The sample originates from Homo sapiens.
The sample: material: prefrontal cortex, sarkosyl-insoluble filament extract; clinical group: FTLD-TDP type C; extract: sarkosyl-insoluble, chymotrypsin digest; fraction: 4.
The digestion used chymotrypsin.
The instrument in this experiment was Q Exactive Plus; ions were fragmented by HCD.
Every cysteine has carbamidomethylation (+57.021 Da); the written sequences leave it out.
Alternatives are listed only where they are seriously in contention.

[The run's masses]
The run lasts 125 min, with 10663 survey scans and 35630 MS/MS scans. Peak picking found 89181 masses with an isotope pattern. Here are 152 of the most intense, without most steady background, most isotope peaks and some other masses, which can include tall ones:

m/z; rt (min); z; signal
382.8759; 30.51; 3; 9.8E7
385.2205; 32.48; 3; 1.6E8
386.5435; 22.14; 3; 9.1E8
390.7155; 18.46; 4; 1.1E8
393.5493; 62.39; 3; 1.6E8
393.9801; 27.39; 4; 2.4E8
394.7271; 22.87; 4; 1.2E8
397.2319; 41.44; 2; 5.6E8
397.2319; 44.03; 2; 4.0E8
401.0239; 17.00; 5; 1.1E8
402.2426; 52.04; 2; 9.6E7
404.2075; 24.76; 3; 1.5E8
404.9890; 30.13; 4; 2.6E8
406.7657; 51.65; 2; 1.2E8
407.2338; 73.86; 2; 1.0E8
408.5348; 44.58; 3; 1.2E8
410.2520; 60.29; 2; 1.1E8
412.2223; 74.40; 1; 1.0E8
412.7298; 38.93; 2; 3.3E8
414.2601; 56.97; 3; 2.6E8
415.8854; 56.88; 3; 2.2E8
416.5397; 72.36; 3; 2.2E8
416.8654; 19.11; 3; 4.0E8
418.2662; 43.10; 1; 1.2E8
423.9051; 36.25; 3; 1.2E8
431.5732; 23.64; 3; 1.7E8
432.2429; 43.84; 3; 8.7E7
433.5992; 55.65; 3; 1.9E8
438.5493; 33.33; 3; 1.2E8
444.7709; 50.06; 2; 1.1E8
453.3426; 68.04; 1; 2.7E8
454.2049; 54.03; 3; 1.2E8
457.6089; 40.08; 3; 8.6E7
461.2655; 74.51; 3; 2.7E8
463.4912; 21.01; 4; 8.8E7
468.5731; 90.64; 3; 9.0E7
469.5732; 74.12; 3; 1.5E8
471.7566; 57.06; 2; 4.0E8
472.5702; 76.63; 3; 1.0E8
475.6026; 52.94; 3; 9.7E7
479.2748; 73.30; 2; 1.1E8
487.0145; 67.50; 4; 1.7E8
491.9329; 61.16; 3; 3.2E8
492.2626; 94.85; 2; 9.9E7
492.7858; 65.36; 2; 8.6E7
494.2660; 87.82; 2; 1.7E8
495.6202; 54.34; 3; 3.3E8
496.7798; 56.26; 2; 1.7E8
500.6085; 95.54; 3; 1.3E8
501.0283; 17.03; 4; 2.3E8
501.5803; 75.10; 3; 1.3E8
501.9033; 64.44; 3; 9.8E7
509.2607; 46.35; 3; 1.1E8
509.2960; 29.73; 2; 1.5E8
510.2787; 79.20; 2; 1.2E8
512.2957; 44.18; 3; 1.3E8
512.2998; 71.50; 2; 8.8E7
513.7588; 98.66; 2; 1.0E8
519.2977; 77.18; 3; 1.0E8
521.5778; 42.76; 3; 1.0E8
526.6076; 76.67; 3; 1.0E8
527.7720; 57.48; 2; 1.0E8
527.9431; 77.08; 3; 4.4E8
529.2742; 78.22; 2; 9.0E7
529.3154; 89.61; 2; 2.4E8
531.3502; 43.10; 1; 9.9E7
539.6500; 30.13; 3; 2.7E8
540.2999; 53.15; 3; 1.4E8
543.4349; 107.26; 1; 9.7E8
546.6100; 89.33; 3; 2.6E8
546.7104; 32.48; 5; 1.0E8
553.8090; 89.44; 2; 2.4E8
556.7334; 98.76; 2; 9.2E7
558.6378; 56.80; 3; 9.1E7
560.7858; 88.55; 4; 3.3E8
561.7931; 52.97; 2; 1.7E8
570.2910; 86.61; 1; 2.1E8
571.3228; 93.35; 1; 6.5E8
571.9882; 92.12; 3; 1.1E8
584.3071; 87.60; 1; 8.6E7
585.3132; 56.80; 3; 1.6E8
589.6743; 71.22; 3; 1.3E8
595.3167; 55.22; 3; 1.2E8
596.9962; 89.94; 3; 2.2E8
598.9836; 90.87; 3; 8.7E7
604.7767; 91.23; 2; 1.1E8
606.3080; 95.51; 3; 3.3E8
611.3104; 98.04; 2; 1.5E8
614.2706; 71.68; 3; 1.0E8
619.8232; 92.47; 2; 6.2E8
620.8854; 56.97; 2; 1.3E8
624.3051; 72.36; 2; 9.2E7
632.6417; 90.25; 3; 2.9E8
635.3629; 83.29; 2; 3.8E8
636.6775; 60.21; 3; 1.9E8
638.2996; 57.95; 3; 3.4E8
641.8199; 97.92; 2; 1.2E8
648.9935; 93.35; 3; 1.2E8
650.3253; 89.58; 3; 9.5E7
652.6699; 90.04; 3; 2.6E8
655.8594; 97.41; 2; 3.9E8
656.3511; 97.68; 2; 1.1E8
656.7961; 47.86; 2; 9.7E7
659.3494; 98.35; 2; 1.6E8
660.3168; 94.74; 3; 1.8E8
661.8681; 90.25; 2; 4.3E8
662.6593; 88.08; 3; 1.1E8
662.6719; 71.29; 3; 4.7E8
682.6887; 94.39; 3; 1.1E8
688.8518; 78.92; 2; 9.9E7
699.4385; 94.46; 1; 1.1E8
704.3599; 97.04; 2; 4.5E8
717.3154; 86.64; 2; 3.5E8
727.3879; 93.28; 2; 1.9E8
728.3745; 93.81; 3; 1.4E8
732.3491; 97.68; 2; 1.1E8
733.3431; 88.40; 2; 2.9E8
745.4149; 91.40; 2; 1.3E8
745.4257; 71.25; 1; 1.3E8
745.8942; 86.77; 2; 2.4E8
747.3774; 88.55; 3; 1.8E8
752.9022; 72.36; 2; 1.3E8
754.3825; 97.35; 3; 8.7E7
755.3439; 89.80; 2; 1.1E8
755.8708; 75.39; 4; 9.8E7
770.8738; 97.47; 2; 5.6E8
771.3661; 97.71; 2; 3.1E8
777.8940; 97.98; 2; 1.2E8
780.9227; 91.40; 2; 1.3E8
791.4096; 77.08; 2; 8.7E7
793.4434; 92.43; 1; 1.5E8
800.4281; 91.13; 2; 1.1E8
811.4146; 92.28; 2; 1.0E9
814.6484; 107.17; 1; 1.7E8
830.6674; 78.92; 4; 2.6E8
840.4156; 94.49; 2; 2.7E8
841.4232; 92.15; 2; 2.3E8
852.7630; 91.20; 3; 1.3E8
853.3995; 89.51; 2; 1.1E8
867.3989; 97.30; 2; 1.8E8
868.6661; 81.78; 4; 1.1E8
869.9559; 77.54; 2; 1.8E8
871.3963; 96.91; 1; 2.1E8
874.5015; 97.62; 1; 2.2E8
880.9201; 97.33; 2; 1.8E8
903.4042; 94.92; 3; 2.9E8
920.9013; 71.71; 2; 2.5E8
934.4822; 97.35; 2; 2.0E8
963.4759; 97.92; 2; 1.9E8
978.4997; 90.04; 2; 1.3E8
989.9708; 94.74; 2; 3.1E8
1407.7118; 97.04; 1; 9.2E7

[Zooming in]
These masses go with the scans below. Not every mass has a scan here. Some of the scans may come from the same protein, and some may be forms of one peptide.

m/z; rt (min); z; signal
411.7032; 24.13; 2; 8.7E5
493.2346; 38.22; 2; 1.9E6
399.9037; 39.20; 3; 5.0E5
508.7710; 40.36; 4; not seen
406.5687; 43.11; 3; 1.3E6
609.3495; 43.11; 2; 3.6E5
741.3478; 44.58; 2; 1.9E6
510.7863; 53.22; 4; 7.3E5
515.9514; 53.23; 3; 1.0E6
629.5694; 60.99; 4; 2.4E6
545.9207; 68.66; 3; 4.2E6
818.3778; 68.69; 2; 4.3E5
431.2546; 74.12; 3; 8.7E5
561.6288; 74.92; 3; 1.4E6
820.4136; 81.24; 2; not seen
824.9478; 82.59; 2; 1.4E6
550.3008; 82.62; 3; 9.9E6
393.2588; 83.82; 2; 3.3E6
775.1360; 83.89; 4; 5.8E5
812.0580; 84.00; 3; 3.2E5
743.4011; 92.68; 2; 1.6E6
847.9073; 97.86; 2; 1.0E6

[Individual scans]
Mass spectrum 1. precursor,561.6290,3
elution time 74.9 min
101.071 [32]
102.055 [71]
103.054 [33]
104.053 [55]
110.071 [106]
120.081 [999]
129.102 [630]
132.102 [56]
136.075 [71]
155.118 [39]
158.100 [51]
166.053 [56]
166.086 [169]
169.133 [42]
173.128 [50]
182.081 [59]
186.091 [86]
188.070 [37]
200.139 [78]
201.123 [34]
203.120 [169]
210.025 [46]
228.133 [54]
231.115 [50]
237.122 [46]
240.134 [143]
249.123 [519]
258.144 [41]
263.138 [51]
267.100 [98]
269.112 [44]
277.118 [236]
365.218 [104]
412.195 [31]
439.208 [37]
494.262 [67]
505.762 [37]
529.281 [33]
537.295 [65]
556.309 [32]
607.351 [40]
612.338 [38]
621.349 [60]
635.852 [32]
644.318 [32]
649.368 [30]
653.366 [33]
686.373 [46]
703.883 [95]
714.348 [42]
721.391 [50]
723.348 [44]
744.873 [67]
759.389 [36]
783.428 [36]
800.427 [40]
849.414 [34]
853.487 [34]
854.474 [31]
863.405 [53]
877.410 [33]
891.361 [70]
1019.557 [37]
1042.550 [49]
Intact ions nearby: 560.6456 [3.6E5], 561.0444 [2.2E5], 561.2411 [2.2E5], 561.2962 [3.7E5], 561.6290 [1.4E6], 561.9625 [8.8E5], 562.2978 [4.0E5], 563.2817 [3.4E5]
Candidate sequences:
1) FETSAKANINIEKAF, probability 99%
Fragment matches: 166.086 y1 | 237.122 y2 | 365.218 y3 | 494.262 y4 | 607.351 y5 | 721.391 y6 | 1019.557 y9 | 653.366 y12²⁺ | 703.883 y13²⁺ | 277.118 b2 | 849.414 b8 | 759.389 b14²⁺ | 249.123 a2 | 200.139 internal-AK | 228.133 internal-NI | 240.134 internal-EK-H2O | 258.144 internal-EK | 102.055 Imm-E | 120.081 Imm-F

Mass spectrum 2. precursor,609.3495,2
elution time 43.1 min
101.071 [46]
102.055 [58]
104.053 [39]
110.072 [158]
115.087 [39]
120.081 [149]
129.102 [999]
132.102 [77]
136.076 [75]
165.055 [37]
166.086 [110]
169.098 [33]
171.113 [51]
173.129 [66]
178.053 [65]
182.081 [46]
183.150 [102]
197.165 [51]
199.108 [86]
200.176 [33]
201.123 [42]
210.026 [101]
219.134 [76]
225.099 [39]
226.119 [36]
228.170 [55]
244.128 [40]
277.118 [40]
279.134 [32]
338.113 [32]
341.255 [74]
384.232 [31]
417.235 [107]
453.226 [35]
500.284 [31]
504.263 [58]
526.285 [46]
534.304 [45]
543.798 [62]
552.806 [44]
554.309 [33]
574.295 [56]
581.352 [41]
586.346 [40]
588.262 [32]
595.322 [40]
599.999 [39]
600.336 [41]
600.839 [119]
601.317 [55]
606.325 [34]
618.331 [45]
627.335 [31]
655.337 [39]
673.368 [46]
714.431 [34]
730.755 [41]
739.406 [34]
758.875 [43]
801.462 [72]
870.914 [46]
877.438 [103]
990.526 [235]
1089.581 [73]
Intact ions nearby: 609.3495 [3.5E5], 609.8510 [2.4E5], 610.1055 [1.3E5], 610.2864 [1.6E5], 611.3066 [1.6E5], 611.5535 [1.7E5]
Candidate sequences:
1) KVINKMSPTSL, probability 99%
Fragment matches: 132.102 y1 | 219.134 y2 | 417.235 y4 | 504.263 y5 | 877.438 y8 | 990.526 y9 | 1089.581 y10 | 228.170 b2 | 341.255 b3 | 714.431 b6 | 801.462 b7 | 500.284 b9²⁺ | 543.798 b10²⁺ | 201.123 y2-H2O | 200.176 a2 | 600.336 parent-H2O²⁺ | 600.839 parent-NH3²⁺ | 104.053 Imm-M

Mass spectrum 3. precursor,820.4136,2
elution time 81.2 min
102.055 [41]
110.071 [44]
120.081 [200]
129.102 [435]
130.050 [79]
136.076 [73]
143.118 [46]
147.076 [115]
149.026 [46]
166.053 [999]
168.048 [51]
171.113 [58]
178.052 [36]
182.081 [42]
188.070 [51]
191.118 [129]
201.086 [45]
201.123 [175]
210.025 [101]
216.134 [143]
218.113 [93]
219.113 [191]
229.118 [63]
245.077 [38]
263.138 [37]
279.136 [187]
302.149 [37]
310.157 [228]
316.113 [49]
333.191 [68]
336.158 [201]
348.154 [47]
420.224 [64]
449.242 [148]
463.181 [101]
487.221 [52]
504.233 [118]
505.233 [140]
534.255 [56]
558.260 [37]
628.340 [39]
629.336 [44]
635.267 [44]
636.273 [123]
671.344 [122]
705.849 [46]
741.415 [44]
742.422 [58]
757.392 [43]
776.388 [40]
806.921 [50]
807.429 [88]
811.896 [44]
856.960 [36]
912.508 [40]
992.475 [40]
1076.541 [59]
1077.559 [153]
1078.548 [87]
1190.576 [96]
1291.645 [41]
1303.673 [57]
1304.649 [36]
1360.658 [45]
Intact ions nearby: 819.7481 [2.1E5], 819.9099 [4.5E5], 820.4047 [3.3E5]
Candidate sequences:
1) DITNGKSFENISKW selected as M+1, probability 80%
Fragment matches: 333.191 y2 | 420.224 y3 | 776.388 y6 | 705.849 y12²⁺ | 229.118 b2 | 629.336 b6 | 992.475 b9 | 1291.645 y11-H2O | 201.123 a2 | 102.055 Imm-E | 120.081 Imm-F

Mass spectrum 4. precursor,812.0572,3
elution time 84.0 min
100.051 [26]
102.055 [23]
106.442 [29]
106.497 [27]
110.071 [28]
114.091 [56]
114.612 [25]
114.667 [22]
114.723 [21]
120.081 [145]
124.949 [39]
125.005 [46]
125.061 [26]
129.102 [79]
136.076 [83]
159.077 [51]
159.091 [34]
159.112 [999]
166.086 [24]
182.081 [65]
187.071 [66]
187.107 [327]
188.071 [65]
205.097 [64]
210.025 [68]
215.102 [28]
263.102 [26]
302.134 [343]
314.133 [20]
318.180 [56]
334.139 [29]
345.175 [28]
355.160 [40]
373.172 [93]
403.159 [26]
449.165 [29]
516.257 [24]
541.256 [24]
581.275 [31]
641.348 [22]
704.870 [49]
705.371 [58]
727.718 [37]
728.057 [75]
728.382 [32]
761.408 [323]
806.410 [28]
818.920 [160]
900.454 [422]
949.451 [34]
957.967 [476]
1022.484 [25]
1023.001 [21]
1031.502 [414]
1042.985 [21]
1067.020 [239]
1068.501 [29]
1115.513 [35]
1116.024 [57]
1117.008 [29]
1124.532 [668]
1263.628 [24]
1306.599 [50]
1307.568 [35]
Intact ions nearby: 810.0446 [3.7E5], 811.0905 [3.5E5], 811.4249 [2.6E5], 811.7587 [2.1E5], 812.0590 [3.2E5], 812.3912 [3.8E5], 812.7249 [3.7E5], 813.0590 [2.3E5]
Candidate sequences:
1) SVDAFDYDLQTGQISNRRSVY, probability 90%
Fragment matches: 182.081 y1 | 704.870 y12²⁺ | 761.408 y13²⁺ | 818.920 y14²⁺ | 900.454 y15²⁺ | 957.967 y16²⁺ | 1031.502 y17²⁺ | 1067.020 y18²⁺ | 1124.532 y19²⁺ | 187.107 b2 | 302.134 b3 | 373.172 b4 | 949.451 y16-NH3²⁺ | 1116.024 y19-NH3²⁺ | 355.160 b4-H2O | 1068.501 b19-H2O²⁺ | 159.112 a2 | 345.175 a4 | 159.077 internal-TG | 187.071 internal-DA | 215.102 internal-VD | 263.102 internal-FD | 334.139 internal-DAF | 449.165 internal-DAFD | 120.081 Imm-F | 136.076 Imm-Y | 705.371 y12²⁺ isotope

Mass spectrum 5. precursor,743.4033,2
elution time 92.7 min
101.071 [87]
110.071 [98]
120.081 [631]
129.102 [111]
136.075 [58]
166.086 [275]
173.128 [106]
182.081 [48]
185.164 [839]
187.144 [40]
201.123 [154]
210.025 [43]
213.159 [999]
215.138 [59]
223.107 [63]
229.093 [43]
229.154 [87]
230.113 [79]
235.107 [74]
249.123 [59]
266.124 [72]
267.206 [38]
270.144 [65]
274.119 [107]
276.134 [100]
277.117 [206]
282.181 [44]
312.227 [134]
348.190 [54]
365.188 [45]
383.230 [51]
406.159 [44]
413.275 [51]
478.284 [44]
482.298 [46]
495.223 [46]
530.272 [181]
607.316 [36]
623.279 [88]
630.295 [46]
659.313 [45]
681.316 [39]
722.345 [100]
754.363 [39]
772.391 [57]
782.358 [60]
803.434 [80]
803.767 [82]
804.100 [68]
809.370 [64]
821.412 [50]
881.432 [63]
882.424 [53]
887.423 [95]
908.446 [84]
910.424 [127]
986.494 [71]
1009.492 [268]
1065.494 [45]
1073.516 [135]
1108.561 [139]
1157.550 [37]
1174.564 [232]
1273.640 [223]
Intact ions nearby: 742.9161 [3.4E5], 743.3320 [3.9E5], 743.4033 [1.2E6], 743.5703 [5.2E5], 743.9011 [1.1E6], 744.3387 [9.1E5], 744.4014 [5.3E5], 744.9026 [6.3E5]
Candidate sequences:
1) IVVTSVDLEHQVF, probability 95%
Fragment matches: 166.086 y1 | 530.272 y4 | 659.313 y5 | 772.391 y6 | 887.423 y7 | 986.494 y8 | 1073.516 y9 | 1174.564 y10 | 1273.640 y11 | 213.159 b2 | 312.227 b3 | 413.275 b4 | 1157.550 y10-NH3 | 482.298 b5-H2O | 185.164 a2 | 173.128 internal-VT-CO | 201.123 internal-VT | 266.124 internal-HQ | 101.071 Imm-Q | 110.071 Imm-H | 120.081 Imm-F

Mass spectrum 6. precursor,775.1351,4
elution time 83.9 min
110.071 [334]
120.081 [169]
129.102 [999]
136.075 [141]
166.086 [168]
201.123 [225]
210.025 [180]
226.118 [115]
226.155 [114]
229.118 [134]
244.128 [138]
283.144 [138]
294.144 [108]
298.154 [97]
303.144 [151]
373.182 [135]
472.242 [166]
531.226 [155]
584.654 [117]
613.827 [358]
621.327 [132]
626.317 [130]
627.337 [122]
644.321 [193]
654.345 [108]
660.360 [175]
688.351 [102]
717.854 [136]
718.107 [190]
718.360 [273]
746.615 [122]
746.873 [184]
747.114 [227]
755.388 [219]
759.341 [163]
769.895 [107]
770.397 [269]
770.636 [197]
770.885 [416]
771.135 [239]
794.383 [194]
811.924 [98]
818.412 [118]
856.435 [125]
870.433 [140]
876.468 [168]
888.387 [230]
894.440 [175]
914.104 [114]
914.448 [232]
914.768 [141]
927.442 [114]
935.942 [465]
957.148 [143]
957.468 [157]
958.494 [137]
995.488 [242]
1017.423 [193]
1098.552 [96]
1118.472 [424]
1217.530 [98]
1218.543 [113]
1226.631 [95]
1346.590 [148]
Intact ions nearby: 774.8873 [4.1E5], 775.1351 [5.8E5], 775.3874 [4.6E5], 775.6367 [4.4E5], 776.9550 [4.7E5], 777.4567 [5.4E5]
Candidate sequences:
1) IDKDQSPKWKPADLKEVTEEDLNNHF selected as M+1, probability 99%
Fragment matches: 166.086 y1 | 303.144 y2 | 531.226 y4 | 644.321 y5 | 759.341 y6 | 888.387 y7 | 1017.423 y8 | 1118.472 y9 | 1217.530 y10 | 1346.590 y11 | 794.383 y13²⁺ | 935.942 y16²⁺ | 914.104 y23³⁺ | 717.854 y24⁴⁺ | 746.615 y25⁴⁺ | 229.118 b2 | 472.242 b4 | 1098.552 b9 | 1226.631 b10 | 613.827 b10²⁺ | 755.388 b13²⁺ | 811.924 b14²⁺ | 627.337 b16³⁺ | 660.360 b17³⁺ | 818.412 b21³⁺ | 927.442 y16-NH3²⁺ | 746.873 b13-NH3²⁺ | 201.123 a2 | 770.397 parent-H2O⁴⁺ | 770.636 parent-NH3⁴⁺ | 226.155 internal-PK | 244.128 internal-DK | 654.345 internal-PADLKE | 110.071 Imm-H | 120.081 Imm-F | 718.107 y24⁴⁺ isotope | 718.360 y24⁴⁺ 2nd isotope | 770.885 parent-NH3⁴⁺ isotope | 771.135 parent-NH3⁴⁺ 2nd isotope | 1218.543 y10 isotope

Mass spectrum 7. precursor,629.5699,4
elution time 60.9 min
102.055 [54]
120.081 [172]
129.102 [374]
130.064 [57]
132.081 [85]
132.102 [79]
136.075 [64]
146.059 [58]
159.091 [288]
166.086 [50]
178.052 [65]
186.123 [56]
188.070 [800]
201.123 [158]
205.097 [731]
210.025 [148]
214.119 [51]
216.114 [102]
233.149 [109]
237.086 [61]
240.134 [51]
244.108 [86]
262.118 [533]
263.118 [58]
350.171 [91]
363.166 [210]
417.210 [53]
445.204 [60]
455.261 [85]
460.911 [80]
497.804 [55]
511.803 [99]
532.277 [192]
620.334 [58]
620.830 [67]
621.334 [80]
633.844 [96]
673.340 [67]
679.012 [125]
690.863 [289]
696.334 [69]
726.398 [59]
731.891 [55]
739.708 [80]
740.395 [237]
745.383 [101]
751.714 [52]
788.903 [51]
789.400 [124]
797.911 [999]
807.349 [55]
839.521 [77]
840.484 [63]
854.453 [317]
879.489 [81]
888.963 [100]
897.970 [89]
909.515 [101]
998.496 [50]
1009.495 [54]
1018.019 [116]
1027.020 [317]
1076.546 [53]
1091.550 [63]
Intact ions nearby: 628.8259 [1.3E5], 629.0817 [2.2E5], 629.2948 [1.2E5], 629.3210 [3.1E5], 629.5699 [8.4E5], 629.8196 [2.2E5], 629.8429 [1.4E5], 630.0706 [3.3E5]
Candidate sequences:
1) RKTPVKEPNSENVDISSGGGVTGW selected as M+1, probability 98%
Fragment matches: 205.097 y1 | 262.118 y2 | 363.166 y3 | 633.844 b11²⁺ | 690.863 b12²⁺ | 460.911 b12³⁺ | 740.395 b13²⁺ | 797.911 b14²⁺ | 532.277 b14³⁺ | 854.453 b15²⁺ | 897.970 b16²⁺ | 998.496 b19²⁺ | 1027.020 b20²⁺ | 1076.546 b21²⁺ | 751.714 b22³⁺ | 244.108 y2-H2O | 233.149 b4-H2O²⁺ | 731.891 b13-NH3²⁺ | 788.903 b14-H2O²⁺ | 789.400 b14-NH3²⁺ | 888.963 b16-H2O²⁺ | 1018.019 b20-H2O²⁺ | 186.123 internal-NV-CO | 201.123 internal-IS | 214.119 internal-NV | 102.055 Imm-E | 159.091 Imm-W

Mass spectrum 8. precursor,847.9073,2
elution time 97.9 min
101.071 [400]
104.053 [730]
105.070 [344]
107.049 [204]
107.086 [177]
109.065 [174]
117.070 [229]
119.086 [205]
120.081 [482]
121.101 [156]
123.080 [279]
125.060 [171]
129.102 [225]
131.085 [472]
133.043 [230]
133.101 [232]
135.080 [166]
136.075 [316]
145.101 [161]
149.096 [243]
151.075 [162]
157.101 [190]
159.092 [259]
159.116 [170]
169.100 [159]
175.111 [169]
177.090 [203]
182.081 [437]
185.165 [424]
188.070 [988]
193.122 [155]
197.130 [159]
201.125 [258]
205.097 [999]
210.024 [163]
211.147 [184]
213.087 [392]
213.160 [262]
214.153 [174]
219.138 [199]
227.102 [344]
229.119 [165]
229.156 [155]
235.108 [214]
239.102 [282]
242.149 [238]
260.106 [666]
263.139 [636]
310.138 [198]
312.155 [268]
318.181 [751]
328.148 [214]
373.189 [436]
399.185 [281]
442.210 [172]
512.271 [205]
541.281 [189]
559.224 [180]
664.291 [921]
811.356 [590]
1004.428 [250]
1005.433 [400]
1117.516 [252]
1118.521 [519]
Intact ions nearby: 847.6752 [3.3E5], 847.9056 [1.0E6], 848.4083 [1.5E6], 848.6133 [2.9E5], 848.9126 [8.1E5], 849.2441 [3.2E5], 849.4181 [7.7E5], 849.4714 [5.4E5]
Candidate sequences:
1) AMPETAIGLFPDVGGGY, probability 90%
Fragment matches: 182.081 y1 | 239.102 y2 | 664.291 y7 | 811.356 y8 | 104.053 Imm-M | 120.081 Imm-F | 136.075 Imm-Y

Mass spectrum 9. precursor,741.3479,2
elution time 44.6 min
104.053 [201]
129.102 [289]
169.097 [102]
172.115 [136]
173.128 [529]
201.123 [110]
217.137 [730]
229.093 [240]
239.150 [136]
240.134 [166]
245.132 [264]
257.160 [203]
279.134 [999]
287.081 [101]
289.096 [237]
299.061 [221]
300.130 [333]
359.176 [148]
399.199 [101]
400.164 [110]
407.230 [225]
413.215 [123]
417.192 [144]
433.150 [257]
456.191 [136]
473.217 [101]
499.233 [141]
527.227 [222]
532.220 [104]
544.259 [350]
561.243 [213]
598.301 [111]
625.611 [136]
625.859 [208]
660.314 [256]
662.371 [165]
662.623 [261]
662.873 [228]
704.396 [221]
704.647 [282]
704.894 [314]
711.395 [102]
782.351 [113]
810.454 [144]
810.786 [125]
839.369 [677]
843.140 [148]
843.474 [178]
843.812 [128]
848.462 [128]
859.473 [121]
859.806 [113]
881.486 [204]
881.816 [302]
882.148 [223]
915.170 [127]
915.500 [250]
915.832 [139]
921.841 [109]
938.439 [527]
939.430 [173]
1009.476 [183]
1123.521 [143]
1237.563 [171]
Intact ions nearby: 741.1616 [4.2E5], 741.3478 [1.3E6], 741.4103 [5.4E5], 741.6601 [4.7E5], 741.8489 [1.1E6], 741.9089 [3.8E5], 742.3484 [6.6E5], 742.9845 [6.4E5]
Candidate sequences:
1) MLNNAVGSCQKPY, probability 99%
Fragment matches: 279.134 y2 | 407.230 y3 | 782.351 y6 | 839.369 y7 | 938.439 y8 | 1009.476 y9 | 1123.521 y10 | 1237.563 y11 | 245.132 b2 | 359.176 b3 | 473.217 b4 | 544.259 b5 | 456.191 b4-NH3 | 527.227 b5-NH3 | 217.137 a2 | 300.130 internal-NNA | 399.199 internal-NNAV | 413.215 internal-LNNA | 417.192 internal-CQK | 433.150 internal-GSCQ | 104.053 Imm-M

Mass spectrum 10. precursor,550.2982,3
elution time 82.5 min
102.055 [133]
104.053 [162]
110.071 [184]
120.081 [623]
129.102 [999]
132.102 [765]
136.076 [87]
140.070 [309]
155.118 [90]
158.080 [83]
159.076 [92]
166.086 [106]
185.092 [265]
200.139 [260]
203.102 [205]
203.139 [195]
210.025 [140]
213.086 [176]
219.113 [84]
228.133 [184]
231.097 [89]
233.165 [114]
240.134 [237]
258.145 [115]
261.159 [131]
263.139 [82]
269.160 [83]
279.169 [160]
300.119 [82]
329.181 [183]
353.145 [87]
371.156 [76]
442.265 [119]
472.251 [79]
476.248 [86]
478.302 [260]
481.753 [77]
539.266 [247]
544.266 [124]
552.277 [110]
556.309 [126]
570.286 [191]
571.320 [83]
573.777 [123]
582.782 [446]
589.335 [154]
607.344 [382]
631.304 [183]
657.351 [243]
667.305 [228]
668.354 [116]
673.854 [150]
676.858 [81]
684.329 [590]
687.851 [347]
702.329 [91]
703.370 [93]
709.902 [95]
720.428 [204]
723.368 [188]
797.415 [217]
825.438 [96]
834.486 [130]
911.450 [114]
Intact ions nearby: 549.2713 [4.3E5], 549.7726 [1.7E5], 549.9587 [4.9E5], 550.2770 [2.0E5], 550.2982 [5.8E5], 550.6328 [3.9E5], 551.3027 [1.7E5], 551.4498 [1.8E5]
Candidate sequences:
1) ETSAKANINIEKAFL, probability 90%
Fragment matches: 132.102 y1 | 279.169 y2 | 478.302 y4 | 607.344 y5 | 720.428 y6 | 709.902 y13²⁺ | 231.097 b2 | 261.159 y2-H2O | 589.335 y5-H2O | 213.086 b2-H2O | 300.119 b3-H2O | 371.156 b4-H2O | 570.286 b6-H2O | 684.329 b7-H2O | 797.415 b8-H2O | 911.450 b9-H2O | 676.858 b13-H2O²⁺ | 102.055 a1 | 203.102 a2 | 329.181 internal-EKA | 442.265 internal-IEKA | 476.248 internal-EKAF | 120.081 Imm-F

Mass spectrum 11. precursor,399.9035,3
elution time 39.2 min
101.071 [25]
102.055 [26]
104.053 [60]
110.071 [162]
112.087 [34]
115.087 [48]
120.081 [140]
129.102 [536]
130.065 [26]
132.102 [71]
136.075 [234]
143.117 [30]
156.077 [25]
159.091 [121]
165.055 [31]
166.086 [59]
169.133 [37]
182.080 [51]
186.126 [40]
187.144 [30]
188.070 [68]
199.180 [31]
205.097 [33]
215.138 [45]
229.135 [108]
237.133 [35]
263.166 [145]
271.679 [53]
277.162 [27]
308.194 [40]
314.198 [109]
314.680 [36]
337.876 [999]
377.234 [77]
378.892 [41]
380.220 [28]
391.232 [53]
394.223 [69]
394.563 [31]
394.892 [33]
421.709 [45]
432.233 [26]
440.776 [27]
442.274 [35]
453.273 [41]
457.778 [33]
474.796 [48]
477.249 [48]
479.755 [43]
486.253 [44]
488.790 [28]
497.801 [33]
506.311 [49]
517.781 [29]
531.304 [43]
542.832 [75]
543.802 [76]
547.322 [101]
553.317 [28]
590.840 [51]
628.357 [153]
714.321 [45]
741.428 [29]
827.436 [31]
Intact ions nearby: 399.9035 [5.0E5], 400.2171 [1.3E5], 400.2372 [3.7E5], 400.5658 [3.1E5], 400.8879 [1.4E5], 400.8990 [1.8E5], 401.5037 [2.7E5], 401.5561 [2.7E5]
Candidate sequences:
1) SGRRLPVRAW, probability 99%
Fragment matches: 205.097 y1 | 432.233 y3 | 531.304 y4 | 628.357 y5 | 314.680 y5²⁺ | 741.428 y6 | 229.135 b4²⁺ | 547.322 y9-NH3²⁺ | 553.317 b5-NH3 | 277.162 b5-NH3²⁺ | 453.273 b8-NH3²⁺ | 488.790 b9-NH3²⁺ | 394.223 parent-NH3³⁺ | 112.087 Imm-R-NH3 | 159.091 Imm-W

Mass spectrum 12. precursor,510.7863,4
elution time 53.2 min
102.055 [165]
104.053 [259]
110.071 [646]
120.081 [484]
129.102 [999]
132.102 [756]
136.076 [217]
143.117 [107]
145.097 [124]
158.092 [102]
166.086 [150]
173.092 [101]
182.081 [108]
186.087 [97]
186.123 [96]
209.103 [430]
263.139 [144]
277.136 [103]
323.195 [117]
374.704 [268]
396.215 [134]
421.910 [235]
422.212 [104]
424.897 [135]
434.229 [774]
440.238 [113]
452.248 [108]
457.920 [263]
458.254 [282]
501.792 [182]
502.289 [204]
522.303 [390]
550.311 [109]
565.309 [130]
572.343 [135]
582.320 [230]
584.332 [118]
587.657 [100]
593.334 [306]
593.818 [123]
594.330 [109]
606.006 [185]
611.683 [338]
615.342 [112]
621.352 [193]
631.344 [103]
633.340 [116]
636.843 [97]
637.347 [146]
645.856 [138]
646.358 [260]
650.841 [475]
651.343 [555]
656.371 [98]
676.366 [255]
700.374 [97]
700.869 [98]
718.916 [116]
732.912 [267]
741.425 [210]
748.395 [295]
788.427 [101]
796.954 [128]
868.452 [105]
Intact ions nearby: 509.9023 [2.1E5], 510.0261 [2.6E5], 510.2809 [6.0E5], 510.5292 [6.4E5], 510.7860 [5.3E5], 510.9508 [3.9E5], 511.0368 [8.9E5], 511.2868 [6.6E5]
Candidate sequences:
1) LEKREPKLNENIKNAML, probability 90%
Fragment matches: 132.102 y1 | 263.139 y2 | 656.371 b5 | 676.366 b11²⁺ | 732.912 b12²⁺ | 796.954 b13²⁺ | 593.334 b15³⁺ | 748.395 y13-H2O²⁺ | 102.055 Imm-E | 104.053 Imm-M

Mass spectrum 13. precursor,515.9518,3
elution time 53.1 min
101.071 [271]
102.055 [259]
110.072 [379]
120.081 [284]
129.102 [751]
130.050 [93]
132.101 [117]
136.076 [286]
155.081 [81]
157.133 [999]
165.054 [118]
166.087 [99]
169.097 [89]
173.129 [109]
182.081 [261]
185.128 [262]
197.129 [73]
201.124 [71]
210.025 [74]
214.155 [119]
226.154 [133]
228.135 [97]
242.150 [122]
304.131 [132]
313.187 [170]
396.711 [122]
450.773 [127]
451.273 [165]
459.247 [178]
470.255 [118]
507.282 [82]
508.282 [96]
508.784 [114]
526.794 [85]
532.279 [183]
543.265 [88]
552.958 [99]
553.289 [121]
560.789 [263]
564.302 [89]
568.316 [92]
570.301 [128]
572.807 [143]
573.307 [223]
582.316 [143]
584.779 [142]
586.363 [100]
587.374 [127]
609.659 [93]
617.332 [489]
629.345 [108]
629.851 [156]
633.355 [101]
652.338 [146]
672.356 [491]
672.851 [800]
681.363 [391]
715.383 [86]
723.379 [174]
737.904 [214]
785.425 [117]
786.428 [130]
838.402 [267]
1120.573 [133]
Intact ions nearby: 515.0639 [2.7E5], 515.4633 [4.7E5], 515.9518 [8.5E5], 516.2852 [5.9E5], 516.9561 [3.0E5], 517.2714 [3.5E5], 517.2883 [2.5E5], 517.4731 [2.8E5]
Candidate sequences:
1) ALQLGPKDASRQVY, probability 99%
Fragment matches: 182.081 y1 | 652.338 y5 | 723.379 y6 | 838.402 y7 | 532.279 y9²⁺ | 1120.573 y10 | 560.789 y10²⁺ | 617.332 y11²⁺ | 681.363 y12²⁺ | 737.904 y13²⁺ | 185.128 b2 | 313.187 b3 | 633.355 b12²⁺ | 672.356 y12-H2O²⁺ | 672.851 y12-NH3²⁺ | 157.133 a2 | 155.081 internal-GP | 214.155 internal-LQ-CO | 226.154 internal-PK | 228.135 internal-QV | 242.150 internal-LQ | 101.071 Imm-Q | 136.076 Imm-Y

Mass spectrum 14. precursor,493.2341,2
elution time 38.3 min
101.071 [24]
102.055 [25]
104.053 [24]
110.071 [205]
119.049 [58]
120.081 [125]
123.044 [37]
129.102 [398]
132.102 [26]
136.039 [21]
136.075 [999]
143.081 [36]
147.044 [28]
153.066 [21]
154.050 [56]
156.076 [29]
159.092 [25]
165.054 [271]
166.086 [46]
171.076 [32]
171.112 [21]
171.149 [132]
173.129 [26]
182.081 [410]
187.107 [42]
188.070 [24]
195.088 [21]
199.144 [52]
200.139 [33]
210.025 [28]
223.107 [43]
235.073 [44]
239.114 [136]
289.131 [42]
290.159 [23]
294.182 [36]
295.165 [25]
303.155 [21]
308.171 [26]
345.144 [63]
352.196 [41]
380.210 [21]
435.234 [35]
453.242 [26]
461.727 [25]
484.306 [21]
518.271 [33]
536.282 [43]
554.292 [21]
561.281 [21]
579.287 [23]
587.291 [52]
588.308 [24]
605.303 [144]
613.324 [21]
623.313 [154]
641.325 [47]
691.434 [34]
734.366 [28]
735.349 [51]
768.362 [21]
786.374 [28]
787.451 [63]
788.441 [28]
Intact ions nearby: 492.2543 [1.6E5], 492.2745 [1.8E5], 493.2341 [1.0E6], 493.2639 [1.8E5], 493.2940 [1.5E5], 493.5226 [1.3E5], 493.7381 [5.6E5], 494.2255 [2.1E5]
Candidate sequences:
1) HTITTSYY, probability 99%
Fragment matches: 182.081 y1 | 345.144 y2 | 239.114 b2 | 352.196 b3 | 453.242 b4 | 554.292 b5 | 641.325 b6 | 435.234 b4-H2O | 536.282 b5-H2O | 623.313 b6-H2O | 786.374 b7-H2O | 110.071 Imm-H | 136.075 Imm-Y

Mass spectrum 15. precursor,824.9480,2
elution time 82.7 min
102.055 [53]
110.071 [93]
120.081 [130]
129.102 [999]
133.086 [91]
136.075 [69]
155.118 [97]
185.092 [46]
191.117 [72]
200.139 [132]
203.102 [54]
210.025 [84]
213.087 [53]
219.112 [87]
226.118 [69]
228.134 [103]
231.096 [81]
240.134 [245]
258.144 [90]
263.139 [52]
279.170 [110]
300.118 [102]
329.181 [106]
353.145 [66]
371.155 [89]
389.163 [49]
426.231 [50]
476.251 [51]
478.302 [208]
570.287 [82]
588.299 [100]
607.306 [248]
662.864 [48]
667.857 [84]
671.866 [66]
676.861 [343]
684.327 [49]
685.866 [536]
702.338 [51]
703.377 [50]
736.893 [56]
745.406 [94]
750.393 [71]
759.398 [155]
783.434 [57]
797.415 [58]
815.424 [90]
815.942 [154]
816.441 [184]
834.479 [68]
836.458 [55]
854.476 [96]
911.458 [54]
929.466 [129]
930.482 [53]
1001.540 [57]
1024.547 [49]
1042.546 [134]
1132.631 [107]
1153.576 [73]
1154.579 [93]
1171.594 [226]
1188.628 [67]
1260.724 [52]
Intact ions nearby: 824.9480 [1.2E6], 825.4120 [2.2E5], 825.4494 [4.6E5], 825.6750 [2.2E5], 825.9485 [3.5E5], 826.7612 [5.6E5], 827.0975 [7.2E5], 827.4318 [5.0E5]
The same neutral mass as scan 10, in a different charge state and at about the same time. The peaks in common include that scan's b2, y2 and y4.
Candidate sequences:
1) ETSAKANINIEKAFL, probability 99%
Fragment matches: 279.170 y2 | 478.302 y4 | 834.479 y7 | 1132.631 y10 | 1260.724 y11 | 231.096 b2 | 389.163 b4 | 588.299 b6 | 702.338 b7 | 815.424 b8 | 929.466 b9 | 1042.546 b10 | 1171.594 b11 | 685.866 b13²⁺ | 759.398 b14²⁺ | 213.087 b2-H2O | 300.118 b3-H2O | 371.155 b4-H2O | 570.287 b6-H2O | 684.327 b7-H2O | 797.415 b8-H2O | 911.458 b9-H2O | 1024.547 b10-H2O | 1153.576 b11-H2O | 1154.579 b11-NH3 | 676.861 b13-H2O²⁺ | 750.393 b14-H2O²⁺ | 102.055 a1 | 203.102 a2 | 815.942 parent-H2O²⁺ | 816.441 parent-NH3²⁺ | 191.117 internal-AF-CO | 200.139 internal-AK | 219.112 internal-AF | 228.134 internal-NI | 240.134 internal-EK-H2O | 258.144 internal-EK | 329.181 internal-EKA | 476.251 internal-EKAF | 120.081 Imm-F

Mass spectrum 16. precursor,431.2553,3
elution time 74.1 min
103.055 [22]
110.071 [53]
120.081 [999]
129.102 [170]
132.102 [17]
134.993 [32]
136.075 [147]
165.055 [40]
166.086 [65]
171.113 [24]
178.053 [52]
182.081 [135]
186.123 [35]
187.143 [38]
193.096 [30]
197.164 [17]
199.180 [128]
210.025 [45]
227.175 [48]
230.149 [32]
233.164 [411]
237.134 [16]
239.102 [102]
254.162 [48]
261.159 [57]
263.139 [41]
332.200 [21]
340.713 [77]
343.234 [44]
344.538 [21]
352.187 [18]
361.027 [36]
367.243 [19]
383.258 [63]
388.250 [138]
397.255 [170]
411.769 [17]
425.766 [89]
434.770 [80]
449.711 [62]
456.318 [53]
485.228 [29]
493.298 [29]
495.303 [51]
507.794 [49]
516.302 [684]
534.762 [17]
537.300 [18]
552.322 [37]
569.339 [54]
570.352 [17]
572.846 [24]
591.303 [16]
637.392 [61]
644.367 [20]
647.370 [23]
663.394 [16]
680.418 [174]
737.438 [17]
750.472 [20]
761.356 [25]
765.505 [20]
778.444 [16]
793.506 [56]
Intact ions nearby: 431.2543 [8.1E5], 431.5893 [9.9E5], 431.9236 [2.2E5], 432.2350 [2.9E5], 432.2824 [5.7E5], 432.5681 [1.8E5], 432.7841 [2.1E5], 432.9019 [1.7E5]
Candidate sequences:
1) PRLQGKLGYFL, probability 90%
Fragment matches: 132.102 y1 | 254.162 b2 | 367.243 b3 | 495.303 b4 | 552.322 b5 | 680.418 b6 | 340.713 b6²⁺ | 793.506 b7 | 397.255 b7²⁺ | 425.766 b8²⁺ | 261.159 y2-H2O | 237.134 b2-NH3 | 663.394 b6-NH3 | 332.200 b6-NH3²⁺ | 388.250 b7-H2O²⁺ | 765.505 a7 | 171.113 internal-LG | 186.123 internal-GK | 120.081 Imm-F | 136.075 Imm-Y

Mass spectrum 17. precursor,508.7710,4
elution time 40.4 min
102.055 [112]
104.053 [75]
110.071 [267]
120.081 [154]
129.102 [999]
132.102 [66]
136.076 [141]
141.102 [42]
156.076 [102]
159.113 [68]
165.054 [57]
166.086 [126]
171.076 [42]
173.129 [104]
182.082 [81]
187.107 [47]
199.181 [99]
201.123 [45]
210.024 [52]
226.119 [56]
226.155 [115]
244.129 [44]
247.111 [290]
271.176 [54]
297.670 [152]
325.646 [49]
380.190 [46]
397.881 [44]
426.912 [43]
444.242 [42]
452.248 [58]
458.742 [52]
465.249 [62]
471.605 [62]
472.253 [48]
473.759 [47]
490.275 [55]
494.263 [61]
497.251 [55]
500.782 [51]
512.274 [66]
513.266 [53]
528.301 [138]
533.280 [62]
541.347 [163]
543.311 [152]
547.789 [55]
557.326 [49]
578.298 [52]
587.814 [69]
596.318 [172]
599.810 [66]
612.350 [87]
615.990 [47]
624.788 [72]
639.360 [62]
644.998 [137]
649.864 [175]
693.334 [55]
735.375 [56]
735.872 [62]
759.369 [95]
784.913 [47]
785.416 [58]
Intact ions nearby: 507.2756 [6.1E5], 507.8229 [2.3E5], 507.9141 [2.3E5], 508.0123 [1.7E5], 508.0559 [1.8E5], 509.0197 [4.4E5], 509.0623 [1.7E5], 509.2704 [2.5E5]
Candidate sequences:
1) VSLKDIKNSKCPEGTKPM, probability 99%
Fragment matches: 247.111 y2 | 533.280 y5 | 759.369 y7 | 380.190 y7²⁺ | 624.788 y11²⁺ | 497.251 y13³⁺ | 578.298 y15³⁺ | 615.990 y16³⁺ | 644.998 y17³⁺ | 187.107 b2 | 543.311 b5 | 557.326 b10²⁺ | 639.360 b6-NH3 | 159.113 a2 | 444.242 internal-SLKD | 513.266 internal-PEGTK | 102.055 Imm-E | 104.053 Imm-M

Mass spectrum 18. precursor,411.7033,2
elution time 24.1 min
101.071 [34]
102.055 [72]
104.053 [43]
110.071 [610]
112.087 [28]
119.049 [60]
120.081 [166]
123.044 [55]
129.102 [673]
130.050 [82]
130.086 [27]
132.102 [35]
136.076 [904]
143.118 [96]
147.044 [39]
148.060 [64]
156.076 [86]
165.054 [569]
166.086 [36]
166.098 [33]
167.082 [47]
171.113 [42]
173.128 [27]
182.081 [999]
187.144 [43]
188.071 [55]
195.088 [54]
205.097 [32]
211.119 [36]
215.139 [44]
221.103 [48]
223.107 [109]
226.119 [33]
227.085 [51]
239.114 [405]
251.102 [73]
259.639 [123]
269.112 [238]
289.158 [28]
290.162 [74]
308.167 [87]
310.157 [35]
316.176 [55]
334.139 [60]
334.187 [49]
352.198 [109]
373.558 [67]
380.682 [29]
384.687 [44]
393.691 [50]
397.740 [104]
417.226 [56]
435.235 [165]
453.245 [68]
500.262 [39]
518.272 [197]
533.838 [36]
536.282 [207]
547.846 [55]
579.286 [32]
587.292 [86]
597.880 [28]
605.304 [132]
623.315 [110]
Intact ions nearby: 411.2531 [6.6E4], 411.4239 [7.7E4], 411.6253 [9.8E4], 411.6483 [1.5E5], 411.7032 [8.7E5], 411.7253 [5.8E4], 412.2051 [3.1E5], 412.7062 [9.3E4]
Relative to scan 14, this peptide measures about 163.06 Da lighter. The peaks in common include scan 14's b2, b3, b4 and y1.
Candidate sequences:
1) HTITTSY, probability 99%
Fragment matches: 182.081 y1 | 269.112 y2 | 239.114 b2 | 352.198 b3 | 453.245 b4 | 251.102 y2-H2O | 221.103 b2-H2O | 334.187 b3-H2O | 435.235 b4-H2O | 536.282 b5-H2O | 623.315 b6-H2O | 211.119 a2 | 187.144 internal-TI-CO | 215.139 internal-TI | 110.071 Imm-H | 136.076 Imm-Y

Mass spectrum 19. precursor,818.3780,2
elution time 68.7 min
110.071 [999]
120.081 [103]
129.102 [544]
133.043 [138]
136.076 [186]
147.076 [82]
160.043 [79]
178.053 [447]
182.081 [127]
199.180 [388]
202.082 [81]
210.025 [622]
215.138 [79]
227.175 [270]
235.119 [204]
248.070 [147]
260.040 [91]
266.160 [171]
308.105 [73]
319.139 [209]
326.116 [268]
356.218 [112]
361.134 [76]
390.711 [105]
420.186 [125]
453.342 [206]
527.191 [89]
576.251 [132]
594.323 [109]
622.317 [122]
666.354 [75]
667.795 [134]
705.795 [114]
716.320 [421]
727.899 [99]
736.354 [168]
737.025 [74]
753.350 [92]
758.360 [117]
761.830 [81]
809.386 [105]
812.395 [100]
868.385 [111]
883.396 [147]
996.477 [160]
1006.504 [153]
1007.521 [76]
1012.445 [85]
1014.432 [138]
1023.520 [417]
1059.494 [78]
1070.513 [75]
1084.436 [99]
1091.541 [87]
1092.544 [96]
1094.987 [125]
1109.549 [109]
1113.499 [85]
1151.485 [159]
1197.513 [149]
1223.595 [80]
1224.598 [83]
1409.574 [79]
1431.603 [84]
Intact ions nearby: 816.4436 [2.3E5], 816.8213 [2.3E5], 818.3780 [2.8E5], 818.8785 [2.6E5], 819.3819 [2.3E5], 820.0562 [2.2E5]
Candidate sequences:
1) ILEEHMDKINSCF, probability 99%
Fragment matches: 326.116 y2 | 527.191 y4 | 883.396 y7 | 1014.432 y8 | 1151.485 y9 | 576.251 y9²⁺ | 1409.574 y11 | 761.830 y12²⁺ | 227.175 b2 | 356.218 b3 | 622.317 b5 | 753.350 b6 | 868.385 b7 | 996.477 b8 | 1109.549 b9 | 1223.595 b10 | 308.105 y2-H2O | 1091.541 b9-H2O | 1092.544 b9-NH3 | 199.180 a2 | 594.323 a5 | 809.386 parent-H2O²⁺ | 110.071 Imm-H | 120.081 Imm-F | 133.043 Imm-C(cam) | 1224.598 b10 isotope

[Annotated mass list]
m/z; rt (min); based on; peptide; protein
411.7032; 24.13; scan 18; HTITTSY; RAB10
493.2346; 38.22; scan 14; HTITTSYY; RAB10
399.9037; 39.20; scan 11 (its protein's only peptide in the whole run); SGRRLPVRAW; MRPS34 (rests on one peptide)
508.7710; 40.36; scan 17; VSLKDIKNSKCPEGTKPM; RPF2
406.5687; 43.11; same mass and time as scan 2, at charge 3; KVINKMSPTSL; HIBCH
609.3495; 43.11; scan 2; KVINKMSPTSL; HIBCH
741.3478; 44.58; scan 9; MLNNAVGSCQKPY; HIBCH
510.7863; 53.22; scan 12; LEKREPKLNENIKNAML; RPF2
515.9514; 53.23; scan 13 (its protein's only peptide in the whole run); ALQLGPKDASRQVY; STEAP2 (rests on one peptide)
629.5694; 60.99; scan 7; RKTPVKEPNSENVDISSGGGVTGW selected as M+1; RAB10
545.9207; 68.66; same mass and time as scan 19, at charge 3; ILEEHMDKINSCF; HIBCH
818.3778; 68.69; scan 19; ILEEHMDKINSCF; HIBCH
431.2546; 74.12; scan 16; PRLQGKLGYFL; -
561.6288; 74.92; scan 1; FETSAKANINIEKAF; RAB10
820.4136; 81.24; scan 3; DITNGKSFENISKW selected as M+1 (uncertain); RAB10, if the peptide is right
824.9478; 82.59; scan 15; ETSAKANINIEKAFL; RAB10
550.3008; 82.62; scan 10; ETSAKANINIEKAFL; RAB10
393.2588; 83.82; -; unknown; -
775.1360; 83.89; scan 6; IDKDQSPKWKPADLKEVTEEDLNNHF selected as M+1; HIBCH
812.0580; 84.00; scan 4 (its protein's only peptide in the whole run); SVDAFDYDLQTGQISNRRSVY; RGN (rests on one peptide)
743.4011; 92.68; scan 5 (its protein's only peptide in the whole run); IVVTSVDLEHQVF; CLP1 (rests on one peptide)
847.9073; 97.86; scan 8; AMPETAIGLFPDVGGGY; HIBCH

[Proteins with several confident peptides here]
- Scans 1, 7, 10, 14, 15 and 18: 5 peptides of Ras-related protein Rab-10 (RAB10, P61026). These scans cover residues 72-79, 149-164 and 172-195 of its 200 residues. Scan 3 may belong here too.
- Scans 2, 6, 8, 9 and 19: 5 peptides of 3-hydroxyisobutyryl-CoA hydrolase, mitochondrial (HIBCH, Q6NVY1). These scans cover residues 123-135, 166-182, 260-272, 297-307 and 351-376 of its 386 residues.
- Scans 12 and 17: 2 peptides of Ribosome production factor 2 homolog (RPF2, Q9H7B2). These scans cover residues 19-35 and 125-142 of its 306 residues.